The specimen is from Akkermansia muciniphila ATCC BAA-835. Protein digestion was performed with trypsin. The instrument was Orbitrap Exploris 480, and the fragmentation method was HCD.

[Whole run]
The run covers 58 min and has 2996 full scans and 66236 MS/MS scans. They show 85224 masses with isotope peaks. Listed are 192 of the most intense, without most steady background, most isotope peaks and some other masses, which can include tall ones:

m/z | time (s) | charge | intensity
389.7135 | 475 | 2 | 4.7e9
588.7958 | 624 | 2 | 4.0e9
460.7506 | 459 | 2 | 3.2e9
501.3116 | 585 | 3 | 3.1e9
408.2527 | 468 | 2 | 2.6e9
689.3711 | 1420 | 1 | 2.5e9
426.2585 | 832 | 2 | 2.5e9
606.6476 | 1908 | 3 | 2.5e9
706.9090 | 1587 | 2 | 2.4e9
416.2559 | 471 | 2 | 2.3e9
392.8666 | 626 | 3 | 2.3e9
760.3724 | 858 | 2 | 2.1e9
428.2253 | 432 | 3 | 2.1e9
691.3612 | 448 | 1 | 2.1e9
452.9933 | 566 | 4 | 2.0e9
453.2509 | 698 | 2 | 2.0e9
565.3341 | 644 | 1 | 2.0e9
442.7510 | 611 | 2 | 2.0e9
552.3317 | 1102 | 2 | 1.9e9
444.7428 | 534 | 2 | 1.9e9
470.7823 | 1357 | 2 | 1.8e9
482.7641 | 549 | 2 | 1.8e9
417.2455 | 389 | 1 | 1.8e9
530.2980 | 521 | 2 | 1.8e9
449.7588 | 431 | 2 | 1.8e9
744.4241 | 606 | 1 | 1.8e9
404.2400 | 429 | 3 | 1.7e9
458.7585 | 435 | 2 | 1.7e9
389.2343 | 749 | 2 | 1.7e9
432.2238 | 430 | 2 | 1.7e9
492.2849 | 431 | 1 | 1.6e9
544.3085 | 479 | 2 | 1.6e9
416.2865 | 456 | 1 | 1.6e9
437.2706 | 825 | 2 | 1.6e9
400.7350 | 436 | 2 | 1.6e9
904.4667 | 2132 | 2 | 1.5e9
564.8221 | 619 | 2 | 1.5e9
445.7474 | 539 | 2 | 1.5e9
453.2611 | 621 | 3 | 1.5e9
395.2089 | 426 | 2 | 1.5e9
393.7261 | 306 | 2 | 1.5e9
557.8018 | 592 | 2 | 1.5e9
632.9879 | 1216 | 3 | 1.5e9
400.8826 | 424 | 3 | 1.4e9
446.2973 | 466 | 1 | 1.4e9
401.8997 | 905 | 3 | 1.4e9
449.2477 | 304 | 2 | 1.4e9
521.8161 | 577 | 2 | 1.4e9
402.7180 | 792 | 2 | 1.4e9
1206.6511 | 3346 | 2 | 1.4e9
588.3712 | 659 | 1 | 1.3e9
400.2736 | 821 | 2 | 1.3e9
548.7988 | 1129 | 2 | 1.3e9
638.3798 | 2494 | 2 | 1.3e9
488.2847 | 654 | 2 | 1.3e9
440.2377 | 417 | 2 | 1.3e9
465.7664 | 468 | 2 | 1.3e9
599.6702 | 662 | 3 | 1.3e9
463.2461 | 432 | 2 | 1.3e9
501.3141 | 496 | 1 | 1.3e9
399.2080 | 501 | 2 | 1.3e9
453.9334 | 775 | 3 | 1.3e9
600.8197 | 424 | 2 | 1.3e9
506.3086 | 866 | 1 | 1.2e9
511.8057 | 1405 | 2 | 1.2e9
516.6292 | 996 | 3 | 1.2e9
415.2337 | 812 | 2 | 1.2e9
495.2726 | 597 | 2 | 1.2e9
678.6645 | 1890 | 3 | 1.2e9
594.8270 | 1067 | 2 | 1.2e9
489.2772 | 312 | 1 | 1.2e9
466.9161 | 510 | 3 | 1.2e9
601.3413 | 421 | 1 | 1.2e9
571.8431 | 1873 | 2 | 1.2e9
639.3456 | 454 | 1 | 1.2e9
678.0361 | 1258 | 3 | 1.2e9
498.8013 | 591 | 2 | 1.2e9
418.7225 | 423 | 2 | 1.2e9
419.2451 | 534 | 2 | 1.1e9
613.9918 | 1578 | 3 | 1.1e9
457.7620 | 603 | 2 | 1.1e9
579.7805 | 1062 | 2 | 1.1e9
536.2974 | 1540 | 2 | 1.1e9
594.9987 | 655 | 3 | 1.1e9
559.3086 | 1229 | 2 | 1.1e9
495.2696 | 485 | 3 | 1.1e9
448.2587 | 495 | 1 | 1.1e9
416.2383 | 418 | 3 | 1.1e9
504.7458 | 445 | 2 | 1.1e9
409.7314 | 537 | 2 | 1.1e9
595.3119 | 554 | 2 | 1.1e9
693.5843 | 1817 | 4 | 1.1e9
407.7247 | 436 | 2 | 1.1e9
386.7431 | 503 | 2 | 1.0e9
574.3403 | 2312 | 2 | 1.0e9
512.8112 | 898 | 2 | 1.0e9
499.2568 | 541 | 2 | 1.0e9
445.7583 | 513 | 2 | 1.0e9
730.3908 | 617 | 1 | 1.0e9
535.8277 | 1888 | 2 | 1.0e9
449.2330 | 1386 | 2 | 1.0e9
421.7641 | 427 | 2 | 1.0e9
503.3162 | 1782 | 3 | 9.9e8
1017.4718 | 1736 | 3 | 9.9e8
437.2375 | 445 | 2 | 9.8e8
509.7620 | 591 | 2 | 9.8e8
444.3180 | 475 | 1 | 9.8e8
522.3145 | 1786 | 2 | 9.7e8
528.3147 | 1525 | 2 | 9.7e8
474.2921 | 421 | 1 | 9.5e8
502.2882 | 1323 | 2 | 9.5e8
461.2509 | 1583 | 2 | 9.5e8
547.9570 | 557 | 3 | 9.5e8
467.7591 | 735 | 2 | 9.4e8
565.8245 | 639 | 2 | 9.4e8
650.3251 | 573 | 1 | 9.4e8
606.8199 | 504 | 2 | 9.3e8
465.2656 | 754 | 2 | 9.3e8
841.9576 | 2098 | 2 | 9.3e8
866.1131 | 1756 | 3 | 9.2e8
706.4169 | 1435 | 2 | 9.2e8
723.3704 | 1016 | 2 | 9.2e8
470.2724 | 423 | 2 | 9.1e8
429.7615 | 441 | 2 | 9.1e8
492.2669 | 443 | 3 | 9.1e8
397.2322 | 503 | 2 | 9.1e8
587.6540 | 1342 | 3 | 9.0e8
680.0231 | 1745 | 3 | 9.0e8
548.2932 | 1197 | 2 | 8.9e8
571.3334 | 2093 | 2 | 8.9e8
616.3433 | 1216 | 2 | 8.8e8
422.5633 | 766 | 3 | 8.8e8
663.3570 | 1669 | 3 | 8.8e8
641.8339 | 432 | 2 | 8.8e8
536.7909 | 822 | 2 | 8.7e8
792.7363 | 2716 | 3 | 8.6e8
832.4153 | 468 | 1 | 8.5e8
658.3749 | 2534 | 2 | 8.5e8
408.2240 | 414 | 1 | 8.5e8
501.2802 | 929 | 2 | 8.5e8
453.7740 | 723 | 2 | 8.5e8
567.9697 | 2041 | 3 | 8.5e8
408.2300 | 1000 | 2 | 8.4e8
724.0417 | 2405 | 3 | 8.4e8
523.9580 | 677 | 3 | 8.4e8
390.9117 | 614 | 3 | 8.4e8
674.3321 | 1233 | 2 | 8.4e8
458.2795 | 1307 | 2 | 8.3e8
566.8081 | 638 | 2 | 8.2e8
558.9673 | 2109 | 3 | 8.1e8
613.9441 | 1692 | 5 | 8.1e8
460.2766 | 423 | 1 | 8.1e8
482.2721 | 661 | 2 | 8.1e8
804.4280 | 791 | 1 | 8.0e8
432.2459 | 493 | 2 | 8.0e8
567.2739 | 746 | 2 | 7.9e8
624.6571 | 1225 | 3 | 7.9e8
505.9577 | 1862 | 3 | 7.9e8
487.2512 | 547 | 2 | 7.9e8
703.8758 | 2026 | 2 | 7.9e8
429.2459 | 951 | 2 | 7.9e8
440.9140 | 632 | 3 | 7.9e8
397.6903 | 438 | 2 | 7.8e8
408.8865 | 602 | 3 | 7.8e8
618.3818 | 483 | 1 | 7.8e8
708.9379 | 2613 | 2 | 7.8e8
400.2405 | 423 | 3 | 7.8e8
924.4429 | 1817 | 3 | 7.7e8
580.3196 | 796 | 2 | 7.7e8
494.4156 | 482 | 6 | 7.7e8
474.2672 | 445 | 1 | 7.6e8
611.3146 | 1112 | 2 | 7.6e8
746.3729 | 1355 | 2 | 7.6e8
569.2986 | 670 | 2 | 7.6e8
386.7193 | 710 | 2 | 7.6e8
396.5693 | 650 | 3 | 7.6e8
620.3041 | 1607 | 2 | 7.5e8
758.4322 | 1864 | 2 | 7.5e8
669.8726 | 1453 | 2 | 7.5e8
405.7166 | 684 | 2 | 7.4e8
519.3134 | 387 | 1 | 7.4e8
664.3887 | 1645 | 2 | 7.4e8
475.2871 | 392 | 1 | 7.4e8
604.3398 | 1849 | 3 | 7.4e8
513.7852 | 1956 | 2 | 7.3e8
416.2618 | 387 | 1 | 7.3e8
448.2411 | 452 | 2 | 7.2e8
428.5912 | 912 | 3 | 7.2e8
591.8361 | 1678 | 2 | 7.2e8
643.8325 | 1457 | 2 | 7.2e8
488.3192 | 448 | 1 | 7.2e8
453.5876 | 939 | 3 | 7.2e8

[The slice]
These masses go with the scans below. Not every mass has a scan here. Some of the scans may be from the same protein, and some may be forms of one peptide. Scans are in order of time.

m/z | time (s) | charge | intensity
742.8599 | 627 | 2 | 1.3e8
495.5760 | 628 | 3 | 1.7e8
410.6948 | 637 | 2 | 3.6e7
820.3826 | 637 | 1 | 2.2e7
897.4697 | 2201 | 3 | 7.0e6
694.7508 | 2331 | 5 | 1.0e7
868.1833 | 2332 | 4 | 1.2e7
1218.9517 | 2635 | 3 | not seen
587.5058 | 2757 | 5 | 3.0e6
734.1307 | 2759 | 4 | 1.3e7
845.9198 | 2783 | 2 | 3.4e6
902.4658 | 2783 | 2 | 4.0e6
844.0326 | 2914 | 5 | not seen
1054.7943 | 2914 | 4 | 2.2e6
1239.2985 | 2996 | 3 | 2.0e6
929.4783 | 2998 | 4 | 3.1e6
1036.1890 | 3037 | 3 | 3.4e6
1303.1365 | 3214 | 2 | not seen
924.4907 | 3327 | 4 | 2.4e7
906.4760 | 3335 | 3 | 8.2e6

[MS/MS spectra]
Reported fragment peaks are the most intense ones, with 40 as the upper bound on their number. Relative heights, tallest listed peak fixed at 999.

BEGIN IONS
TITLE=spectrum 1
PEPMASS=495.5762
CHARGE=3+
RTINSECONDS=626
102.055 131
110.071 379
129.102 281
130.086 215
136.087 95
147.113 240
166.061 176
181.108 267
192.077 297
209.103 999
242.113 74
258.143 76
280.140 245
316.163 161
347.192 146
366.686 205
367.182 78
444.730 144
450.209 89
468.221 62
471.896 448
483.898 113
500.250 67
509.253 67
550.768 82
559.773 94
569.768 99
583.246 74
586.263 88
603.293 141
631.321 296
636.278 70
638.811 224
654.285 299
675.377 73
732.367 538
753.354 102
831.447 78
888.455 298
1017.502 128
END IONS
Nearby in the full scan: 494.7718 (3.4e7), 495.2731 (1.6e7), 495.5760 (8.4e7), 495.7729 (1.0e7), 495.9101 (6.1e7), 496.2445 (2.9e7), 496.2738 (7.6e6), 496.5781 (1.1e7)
Candidate sequences:
1) AHASTEGVTHFAEK (secure, 99%)
What each peak is:
102.055  immonium E
110.071  immonium H
129.102  y1-H2O
130.086  y1-NH3
147.113  y1
181.108  a2
209.103  b2
258.143  y2-H2O
280.140  b3
316.163  y5++
347.192  y3
366.686  y6++
444.730  y8++
450.209  b5-H2O
468.221  b5
471.896  y13+++
500.250  y9-H2O++
509.253  y9++
550.768  y10-H2O++
559.773  y10++
569.768  b11++
603.293  y11++
631.321  y5
636.278  b7-H2O
638.811  y12++
654.285  b7
732.367  y6
753.354  b8
888.455  y8
1017.502  y9

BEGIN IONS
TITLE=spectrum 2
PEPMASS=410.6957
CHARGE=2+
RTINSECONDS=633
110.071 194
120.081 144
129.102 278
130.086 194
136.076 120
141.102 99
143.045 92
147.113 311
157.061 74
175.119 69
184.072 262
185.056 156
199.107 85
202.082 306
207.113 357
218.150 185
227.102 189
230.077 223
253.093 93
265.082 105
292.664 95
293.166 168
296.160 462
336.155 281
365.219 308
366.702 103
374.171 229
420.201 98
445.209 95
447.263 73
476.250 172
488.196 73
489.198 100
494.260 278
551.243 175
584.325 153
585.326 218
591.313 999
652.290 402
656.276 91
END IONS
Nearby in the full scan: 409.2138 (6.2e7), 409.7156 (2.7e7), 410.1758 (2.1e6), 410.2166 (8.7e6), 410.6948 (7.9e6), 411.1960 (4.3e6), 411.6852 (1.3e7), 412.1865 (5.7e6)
Candidate sequences:
1) NDPEFAK (secure, 99%)
What each peak is:
120.081  immonium F
129.102  y1-H2O
130.086  y1-NH3
147.113  y1
199.107  int PE-CO
202.082  a2
218.150  y2
227.102  int PE
230.077  b2
296.160  y5++
365.219  y3
374.171  int PEF
445.209  int PEFA
476.250  y4-H2O
489.198  int DPEF
494.260  y4
591.313  y5

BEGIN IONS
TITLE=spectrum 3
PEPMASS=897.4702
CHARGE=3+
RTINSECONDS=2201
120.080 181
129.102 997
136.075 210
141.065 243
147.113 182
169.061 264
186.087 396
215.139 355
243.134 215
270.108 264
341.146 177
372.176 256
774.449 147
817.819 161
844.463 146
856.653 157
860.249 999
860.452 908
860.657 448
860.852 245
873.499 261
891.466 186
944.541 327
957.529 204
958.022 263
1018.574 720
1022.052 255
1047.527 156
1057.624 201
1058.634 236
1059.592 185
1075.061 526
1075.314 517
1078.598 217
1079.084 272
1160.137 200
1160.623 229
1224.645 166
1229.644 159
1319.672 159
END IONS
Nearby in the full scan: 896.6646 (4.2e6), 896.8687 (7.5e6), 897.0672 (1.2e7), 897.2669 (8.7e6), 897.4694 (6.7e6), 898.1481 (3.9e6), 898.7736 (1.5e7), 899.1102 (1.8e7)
Candidate sequences:
1) ELEYLEGKLENPEKPFVVIMGGAK (probable, 90%)
What each peak is:
120.080  immonium F
129.102  y1-H2O
136.075  immonium Y
147.113  y1
186.087  int GGA
215.139  a2
243.134  b2
341.146  int ENP
372.176  b3
774.449  y8
891.466  precursor-H2O+++
957.529  y18++
958.022  y18++ 13C
1018.574  y10
1022.052  y19++
1078.598  y20++
1224.645  y22++

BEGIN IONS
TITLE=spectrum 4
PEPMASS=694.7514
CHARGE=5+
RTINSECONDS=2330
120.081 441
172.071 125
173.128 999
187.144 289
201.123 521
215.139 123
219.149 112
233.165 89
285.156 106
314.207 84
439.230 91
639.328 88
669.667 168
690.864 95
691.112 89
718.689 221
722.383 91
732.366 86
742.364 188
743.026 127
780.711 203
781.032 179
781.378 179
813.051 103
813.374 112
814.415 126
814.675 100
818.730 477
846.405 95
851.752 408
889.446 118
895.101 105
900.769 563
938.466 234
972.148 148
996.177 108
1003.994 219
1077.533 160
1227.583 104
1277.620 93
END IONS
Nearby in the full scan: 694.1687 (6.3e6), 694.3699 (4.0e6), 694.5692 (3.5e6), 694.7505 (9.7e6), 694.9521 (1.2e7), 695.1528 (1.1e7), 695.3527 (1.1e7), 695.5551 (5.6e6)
Candidate sequences:
1) SLLGNATLFVNDAFGTAHRAHASTEGVTHFAEK (probable, 90%)
What each peak is:
120.081  immonium F
172.071  int GN
173.128  a2
187.144  int TL-CO
201.123  b2
215.139  int TL
285.156  int LGN
314.207  b3
669.667  y19+++
718.689  y20+++
732.366  y6
742.364  y21+++
780.711  y22+++
814.415  y7-NH3
818.730  y23+++
851.752  y24+++
889.446  y16++
900.769  y25+++
938.466  y26+++
972.148  y27+++
1003.994  y19++
1077.533  y20++
1227.583  y23++

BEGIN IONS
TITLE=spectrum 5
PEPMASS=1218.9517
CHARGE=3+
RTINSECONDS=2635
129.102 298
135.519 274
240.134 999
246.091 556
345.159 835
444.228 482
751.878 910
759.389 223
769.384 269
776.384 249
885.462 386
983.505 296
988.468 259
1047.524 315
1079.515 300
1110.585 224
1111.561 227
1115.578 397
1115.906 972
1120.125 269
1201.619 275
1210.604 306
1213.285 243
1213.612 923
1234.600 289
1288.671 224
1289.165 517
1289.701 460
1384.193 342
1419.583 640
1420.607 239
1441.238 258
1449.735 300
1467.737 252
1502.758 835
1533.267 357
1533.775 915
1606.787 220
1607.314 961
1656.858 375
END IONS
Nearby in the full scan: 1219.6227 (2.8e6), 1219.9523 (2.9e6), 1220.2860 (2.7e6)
Candidate sequences:
1) FYPGEKKNDPEFAKSLLGNATLFVNDAFGTAHR (uncertain, 60%)
What each peak is:
751.878  y14-NH3++
759.389  y7
988.468  y9
1079.515  b9
1115.578  y31+++
1115.906  y31+++ 13C
1213.285  precursor-NH3+++
1213.612  precursor-NH3+++ 13C
1234.600  y11
1288.671  y24++
1289.165  y24++ 13C
1502.758  y14-NH3

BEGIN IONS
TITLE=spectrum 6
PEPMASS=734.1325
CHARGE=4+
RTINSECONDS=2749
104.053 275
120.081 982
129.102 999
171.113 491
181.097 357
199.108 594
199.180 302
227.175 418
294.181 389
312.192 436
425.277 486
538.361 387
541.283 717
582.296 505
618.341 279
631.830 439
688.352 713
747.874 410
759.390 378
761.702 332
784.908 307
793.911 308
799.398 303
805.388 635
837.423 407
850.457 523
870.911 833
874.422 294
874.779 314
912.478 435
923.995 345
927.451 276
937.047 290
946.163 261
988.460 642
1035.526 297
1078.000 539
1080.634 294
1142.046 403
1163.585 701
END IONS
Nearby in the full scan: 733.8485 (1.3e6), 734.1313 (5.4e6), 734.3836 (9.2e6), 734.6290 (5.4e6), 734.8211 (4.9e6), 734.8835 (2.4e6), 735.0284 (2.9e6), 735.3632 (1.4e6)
Candidate sequences:
1) KNDPEFAKSLLGNATLFVNDAFGTAHR (probable, 90%)
What each peak is:
120.081  immonium F
181.097  y5+++
541.283  y5
688.352  y6
759.390  y7
784.908  b15-H2O++
793.911  b15++
850.457  b16++
874.422  y8
874.779  b25+++
923.995  b17++
988.460  y9

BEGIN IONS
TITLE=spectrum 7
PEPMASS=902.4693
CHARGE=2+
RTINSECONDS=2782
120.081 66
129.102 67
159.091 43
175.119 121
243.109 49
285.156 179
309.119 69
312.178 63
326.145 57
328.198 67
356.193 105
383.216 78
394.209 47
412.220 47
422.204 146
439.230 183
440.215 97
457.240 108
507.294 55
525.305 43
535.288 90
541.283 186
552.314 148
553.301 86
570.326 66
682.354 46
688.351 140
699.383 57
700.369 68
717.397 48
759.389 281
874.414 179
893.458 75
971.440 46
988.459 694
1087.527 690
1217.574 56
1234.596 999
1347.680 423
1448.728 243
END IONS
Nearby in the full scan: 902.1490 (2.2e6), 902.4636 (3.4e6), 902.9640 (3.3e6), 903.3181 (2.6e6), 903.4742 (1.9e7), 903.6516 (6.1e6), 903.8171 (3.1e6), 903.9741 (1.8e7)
Relative to scan 6, this peptide measures about 1129.58 Da lighter. The peaks in common include that scan's y5, y6, y7, y8 and y9.
Candidate sequences:
1) LGNATLFVNDAFGTAHR (probable, 90%)
What each peak is:
120.081  immonium F
175.119  y1
243.109  int GNA
285.156  b3
312.178  y2
328.198  a4
356.193  b4
383.216  y3
439.230  b5-H2O
440.215  b5-NH3
457.240  b5
541.283  y5
552.314  b6-H2O
553.301  b6-NH3
570.326  b6
688.351  y6
699.383  b7-H2O
700.369  b7-NH3
717.397  b7
759.389  y7
874.414  y8
893.458  precursor-H2O++
971.440  y9-NH3
988.459  y9
1087.527  y10
1217.574  y11-NH3
1234.596  y11
1347.680  y12
1448.728  y13

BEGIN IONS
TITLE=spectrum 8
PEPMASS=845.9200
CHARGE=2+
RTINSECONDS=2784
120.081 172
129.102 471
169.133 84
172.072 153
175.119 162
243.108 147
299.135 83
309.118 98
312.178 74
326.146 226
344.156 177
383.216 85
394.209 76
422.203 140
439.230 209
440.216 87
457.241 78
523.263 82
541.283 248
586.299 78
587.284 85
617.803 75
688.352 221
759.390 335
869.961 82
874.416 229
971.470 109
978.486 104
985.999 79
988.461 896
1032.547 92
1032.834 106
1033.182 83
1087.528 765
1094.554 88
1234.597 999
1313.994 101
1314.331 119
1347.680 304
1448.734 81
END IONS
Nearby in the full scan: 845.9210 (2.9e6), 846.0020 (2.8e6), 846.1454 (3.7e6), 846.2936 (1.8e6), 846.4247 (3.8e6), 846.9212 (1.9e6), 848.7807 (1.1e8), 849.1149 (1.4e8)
Against scan 7, this peptide measures about 113.10 Da lighter. The two peak together, so the shorter may have broken off the longer in the ion source. Recurring here: scan 7's y6, y7, y8, y9, y10, y11, y12 and y13.
Candidate sequences:
1) GNATLFVNDAFGTAHR (secure, 99%)
What each peak is:
120.081  immonium F
172.072  b2
175.119  y1
243.108  b3
312.178  y2
326.146  b4-H2O
344.156  b4
383.216  y3
439.230  b5-H2O
440.216  b5-NH3
457.241  b5
541.283  y5
586.299  b6-H2O
587.284  b6-NH3
617.803  y11++
688.352  y6
759.390  y7
874.416  y8
988.461  y9
1087.528  y10
1234.597  y11
1347.680  y12
1448.734  y13

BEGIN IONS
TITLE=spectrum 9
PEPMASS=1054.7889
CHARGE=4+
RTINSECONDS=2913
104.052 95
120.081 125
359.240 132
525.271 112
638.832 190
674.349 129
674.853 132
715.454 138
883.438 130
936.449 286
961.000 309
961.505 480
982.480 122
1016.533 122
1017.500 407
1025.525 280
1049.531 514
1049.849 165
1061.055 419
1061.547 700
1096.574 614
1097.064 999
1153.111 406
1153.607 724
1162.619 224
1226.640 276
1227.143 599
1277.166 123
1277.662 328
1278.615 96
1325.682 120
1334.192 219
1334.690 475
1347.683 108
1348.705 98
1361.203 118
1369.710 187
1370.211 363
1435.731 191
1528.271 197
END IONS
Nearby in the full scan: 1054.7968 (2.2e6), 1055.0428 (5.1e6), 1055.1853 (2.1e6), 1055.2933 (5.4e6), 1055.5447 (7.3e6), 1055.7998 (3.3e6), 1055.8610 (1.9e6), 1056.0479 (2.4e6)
Candidate sequences:
1) LMEKADTFLIGGAMANTFLAAEGYDLGASKIEGDKLDLAR (probable, 90%)
What each peak is:
104.052  immonium M
120.081  immonium F
359.240  y3
525.271  b9++
638.832  b12++
674.349  b13++
674.853  b13++ 13C
715.454  y6
936.449  b8
961.000  y18++
961.505  y18++ 13C
1016.533  y9
1025.525  y19++
1049.531  b9
1061.055  y20++
1061.547  y20++ 13C
1096.574  y21++
1153.111  y22++
1153.607  y22++ 13C
1162.619  b10
1226.640  y23++
1227.143  y23++ 13C
1277.166  y24++
1277.662  y24++ 13C
1325.682  y25-NH3++
1334.192  y25++
1334.690  y25++ 13C
1347.683  b13
1361.203  y26-NH3++
1369.710  y26++
1370.211  y26++ 13C

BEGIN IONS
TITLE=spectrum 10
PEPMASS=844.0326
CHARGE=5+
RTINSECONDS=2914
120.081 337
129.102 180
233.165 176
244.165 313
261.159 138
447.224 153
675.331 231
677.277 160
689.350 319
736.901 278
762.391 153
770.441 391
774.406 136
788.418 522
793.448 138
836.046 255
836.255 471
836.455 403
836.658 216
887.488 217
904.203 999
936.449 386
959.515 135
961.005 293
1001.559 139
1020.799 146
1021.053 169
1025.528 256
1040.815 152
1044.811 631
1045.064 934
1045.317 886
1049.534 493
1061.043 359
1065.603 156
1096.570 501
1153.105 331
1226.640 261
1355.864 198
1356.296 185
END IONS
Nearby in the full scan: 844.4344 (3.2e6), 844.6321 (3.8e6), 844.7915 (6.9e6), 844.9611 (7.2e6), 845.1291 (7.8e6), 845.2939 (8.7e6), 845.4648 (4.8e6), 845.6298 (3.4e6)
Same neutral mass as scan 9, at another charge and at about the same time. Recurring here: scan 9's b8, b9, y18++, y19++, y20++, y21++, y22++ and y23++.
Candidate sequences:
1) LMEKADTFLIGGAMANTFLAAEGYDLGASKIEGDKLDLAR (probable, 90%)
What each peak is:
120.081  immonium F
736.901  y14++
793.448  y15++
887.488  y8
936.449  b8
961.005  y18++
1025.528  y19++
1049.534  b9
1061.043  y20++
1096.570  y21++
1153.105  y22++
1226.640  y23++

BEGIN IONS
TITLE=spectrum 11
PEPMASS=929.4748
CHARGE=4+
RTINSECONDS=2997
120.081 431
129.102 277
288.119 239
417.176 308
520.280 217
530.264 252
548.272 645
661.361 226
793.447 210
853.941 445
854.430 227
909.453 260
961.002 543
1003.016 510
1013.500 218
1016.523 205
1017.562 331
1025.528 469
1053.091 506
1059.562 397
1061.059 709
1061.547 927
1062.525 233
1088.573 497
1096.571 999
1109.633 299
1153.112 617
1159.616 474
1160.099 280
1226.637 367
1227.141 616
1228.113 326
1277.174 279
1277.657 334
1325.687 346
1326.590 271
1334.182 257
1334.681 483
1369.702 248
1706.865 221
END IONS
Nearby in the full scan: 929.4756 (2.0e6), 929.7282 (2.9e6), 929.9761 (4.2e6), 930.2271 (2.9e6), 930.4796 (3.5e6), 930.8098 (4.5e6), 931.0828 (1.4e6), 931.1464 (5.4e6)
Against scan 9, this peptide measures about 501.26 Da lighter. Shared peaks include that scan's y19++, y20++, y21++, y22++, y23++, y24++, y25++ and y26++. Moved by the same mass: that scan's b9 to 548.272 (b5 here), b10 to 661.361 (b6 here).
Candidate sequences:
1) ADTFLIGGAMANTFLAAEGYDLGASKIEGDKLDLAR (probable, 90%)
What each peak is:
120.081  immonium F
288.119  b3
417.176  b4-H2O
520.280  a5
530.264  b5-H2O
548.272  b5
661.361  b6
793.447  y15++
961.002  y18++
1016.523  y9
1025.528  y19++
1061.059  y20++
1096.571  y21++
1153.112  y22++
1226.637  y23++
1227.141  y23++ 13C
1277.174  y24++
1325.687  y25-NH3++
1334.182  y25++
1334.681  y25++ 13C
1369.702  y26++

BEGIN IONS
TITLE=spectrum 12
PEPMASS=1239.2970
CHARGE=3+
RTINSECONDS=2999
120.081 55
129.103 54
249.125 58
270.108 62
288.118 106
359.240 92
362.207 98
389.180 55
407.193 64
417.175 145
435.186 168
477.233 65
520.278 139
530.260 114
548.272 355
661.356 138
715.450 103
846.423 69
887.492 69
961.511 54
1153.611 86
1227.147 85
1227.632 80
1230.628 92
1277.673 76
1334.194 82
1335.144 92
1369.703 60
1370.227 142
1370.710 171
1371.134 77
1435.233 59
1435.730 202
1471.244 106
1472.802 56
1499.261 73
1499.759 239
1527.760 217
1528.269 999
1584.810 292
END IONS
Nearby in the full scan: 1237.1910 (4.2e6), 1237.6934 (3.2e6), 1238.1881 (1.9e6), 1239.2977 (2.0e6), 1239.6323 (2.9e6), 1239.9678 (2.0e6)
Candidate sequences:
1) ADTFLIGGAMANTFLAAEGYDLGASKIEGDKLDLAR isolated at M+1 (probable, 90%)
What each peak is:
120.081  immonium F
270.108  b3-H2O
288.118  b3
359.240  y3
362.207  int TFL
407.193  a4
417.175  b4-H2O
435.186  b4
477.233  int DTFL
520.278  a5
530.260  b5-H2O
548.272  b5
661.356  b6
715.450  y6
846.423  b9
887.492  y8
1334.194  y25++
1369.703  y26++
1435.233  y27++
1435.730  y27++ 13C
1472.802  y14
1499.261  y29++
1499.759  y29++ 13C
1527.760  y30++
1528.269  y30++ 13C

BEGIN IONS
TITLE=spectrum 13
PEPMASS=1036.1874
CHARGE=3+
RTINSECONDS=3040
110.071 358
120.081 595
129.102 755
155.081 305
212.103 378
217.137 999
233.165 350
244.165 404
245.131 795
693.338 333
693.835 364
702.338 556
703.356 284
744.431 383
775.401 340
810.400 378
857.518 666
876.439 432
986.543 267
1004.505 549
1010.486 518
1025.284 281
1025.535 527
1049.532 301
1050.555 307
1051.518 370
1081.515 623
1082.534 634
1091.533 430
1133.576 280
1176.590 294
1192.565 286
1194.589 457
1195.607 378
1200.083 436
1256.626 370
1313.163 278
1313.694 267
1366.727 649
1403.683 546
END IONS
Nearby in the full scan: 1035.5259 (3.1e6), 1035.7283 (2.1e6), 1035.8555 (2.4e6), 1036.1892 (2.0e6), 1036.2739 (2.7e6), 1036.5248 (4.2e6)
Candidate sequences:
1) LMEKADTFLIGGAMANTFLAAEGYDLGASK isolated at M+1 (uncertain, 60%)
What each peak is:
120.081  immonium F
129.102  y1-H2O
217.137  a2
245.131  b2
775.401  b15++
810.400  y8
1004.505  b19-NH3++
1010.486  y10
1049.532  b9
1081.515  y11
1176.590  y12-H2O
1194.589  y12

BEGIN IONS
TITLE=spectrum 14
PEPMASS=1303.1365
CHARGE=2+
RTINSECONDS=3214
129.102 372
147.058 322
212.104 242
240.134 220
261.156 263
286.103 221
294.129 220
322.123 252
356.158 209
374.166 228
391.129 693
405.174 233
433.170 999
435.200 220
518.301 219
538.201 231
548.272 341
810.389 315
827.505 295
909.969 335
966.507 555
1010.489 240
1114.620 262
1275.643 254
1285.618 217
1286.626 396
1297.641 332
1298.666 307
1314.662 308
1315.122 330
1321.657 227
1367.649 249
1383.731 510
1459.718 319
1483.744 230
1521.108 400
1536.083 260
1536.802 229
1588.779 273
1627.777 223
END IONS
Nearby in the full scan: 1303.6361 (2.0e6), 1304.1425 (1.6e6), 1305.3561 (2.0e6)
Candidate sequences:
1) ADTFLIGGAMANTFLAAEGYDLGASK isolated at M+1 (uncertain, 60%)
What each peak is:
129.102  y1-H2O
548.272  b5
810.389  y8
1010.489  y10
1627.777  y16

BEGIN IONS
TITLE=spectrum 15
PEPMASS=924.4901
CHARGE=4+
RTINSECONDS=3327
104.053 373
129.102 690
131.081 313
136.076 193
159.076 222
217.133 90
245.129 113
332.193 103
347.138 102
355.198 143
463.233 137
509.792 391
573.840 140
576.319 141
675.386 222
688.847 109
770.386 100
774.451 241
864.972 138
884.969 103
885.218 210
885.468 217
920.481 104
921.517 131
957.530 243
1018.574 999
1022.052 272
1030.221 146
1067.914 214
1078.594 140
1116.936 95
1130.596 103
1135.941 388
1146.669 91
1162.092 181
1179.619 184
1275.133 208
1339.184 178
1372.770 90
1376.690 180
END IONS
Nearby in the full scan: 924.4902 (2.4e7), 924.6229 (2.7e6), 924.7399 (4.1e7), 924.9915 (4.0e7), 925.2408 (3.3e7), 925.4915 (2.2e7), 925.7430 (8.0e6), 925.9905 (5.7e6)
Compared with scan 3, the neutral mass is about 1004.54 Da heavier. Recurring here: that scan's y8, y10, y18++, y19++ and y20++. Shifted by that mass: scan 3's b3 to 1376.690 (b12 here).
Candidate sequences:
1) SAMGFLIERELEYLEGKLENPEKPFVVIMGGAK (secure, 99%)
What each peak is:
104.053  immonium M
129.102  y1-H2O
131.081  a2
136.076  immonium Y
159.076  b2
217.133  int PF-CO
245.129  int PF
332.193  y4
347.138  b4
355.198  int PEK
463.233  y5
509.792  y10++
573.840  y11++
576.319  y6
675.386  y7
688.847  b12++
770.386  b13++
774.451  y8
864.972  y16++
884.969  y31++++
885.218  y31++++ 13C
885.468  y31++++ 13C2
921.517  y9
957.530  y18++
1018.574  y10
1022.052  y19++
1030.221  y27+++
1067.914  y28+++
1078.594  y20++
1116.936  y29+++
1135.941  y30+++
1146.669  y11
1162.092  b20++
1179.619  y31+++
1275.133  b22++
1339.184  b23++
1372.770  y13
1376.690  b12

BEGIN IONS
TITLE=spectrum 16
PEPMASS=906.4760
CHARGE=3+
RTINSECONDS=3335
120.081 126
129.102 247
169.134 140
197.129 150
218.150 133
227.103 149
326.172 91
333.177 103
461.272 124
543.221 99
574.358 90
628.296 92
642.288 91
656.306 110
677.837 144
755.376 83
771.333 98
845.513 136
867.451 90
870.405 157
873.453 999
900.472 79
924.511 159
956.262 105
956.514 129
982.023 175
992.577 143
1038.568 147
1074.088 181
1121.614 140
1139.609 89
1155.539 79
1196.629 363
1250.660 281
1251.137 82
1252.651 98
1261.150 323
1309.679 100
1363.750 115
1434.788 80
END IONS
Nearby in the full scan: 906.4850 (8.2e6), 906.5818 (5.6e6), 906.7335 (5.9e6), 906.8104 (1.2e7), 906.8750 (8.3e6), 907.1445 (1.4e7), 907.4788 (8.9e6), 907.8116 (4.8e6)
Candidate sequences:
1) VPEGGMAIDIGDKAIEEFSAIIKDAK (secure, 99%)
What each peak is:
120.081  immonium F
129.102  y1-H2O
169.134  a2
197.129  b2
218.150  y2
227.103  int PE
326.172  b3
333.177  y3
461.272  y4
543.221  int PEGGMA
574.358  y5
642.288  b7
677.837  b14++
755.376  b8
845.513  y8
870.405  b9
873.453  y25+++
900.472  precursor-H2O+++
924.511  y17++
982.023  y18++
992.577  y9
1038.568  y19++
1074.088  y20++
1121.614  y10
1139.609  y21++
1155.539  b12
1196.629  y23++
1250.660  y11
1252.651  y24-NH3++
1261.150  y24++
1309.679  y25++
1363.750  y12
1434.788  y13

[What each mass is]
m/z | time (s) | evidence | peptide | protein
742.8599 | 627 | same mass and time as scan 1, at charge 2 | AHASTEGVTHFAEK | pgk
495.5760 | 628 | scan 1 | AHASTEGVTHFAEK | pgk
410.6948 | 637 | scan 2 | NDPEFAK | pgk
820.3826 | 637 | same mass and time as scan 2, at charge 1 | NDPEFAK | pgk
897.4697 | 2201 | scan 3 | ELEYLEGKLENPEKPFVVIMGGAK | pgk
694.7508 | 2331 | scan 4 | SLLGNATLFVNDAFGTAHRAHASTEGVTHFAEK | pgk
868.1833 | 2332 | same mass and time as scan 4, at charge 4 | SLLGNATLFVNDAFGTAHRAHASTEGVTHFAEK | pgk
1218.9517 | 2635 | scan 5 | FYPGEKKNDPEFAKSLLGNATLFVNDAFGTAHR (uncertain) | pgk, if the peptide is right
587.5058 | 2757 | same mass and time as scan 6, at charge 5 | KNDPEFAKSLLGNATLFVNDAFGTAHR | pgk
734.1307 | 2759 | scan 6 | KNDPEFAKSLLGNATLFVNDAFGTAHR | pgk
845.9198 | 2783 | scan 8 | GNATLFVNDAFGTAHR | pgk
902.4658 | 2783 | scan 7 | LGNATLFVNDAFGTAHR | pgk
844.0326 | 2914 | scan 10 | LMEKADTFLIGGAMANTFLAAEGYDLGASKIEGDKLDLAR | pgk
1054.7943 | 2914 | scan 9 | LMEKADTFLIGGAMANTFLAAEGYDLGASKIEGDKLDLAR | pgk
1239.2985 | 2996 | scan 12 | ADTFLIGGAMANTFLAAEGYDLGASKIEGDKLDLAR isolated at M+1 | pgk
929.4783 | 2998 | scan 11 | ADTFLIGGAMANTFLAAEGYDLGASKIEGDKLDLAR | pgk
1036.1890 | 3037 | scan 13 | LMEKADTFLIGGAMANTFLAAEGYDLGASK isolated at M+1 (uncertain) | pgk, if the peptide is right
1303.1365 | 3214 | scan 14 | ADTFLIGGAMANTFLAAEGYDLGASK isolated at M+1 (uncertain) | pgk, if the peptide is right
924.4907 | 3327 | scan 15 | SAMGFLIERELEYLEGKLENPEKPFVVIMGGAK | pgk
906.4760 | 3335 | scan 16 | VPEGGMAIDIGDKAIEEFSAIIKDAK | pgk

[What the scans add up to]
- Scans 1, 2, 3, 4, 6, 7, 8, 9, 10, 11, 12, 15 and 16: 11 peptides of Phosphoglycerate kinase (pgk, B2UKW8). These scans cover residues 125-198, 209-248 and 291-316 of its 403 residues. Scans 5, 13 and 14 may belong here too.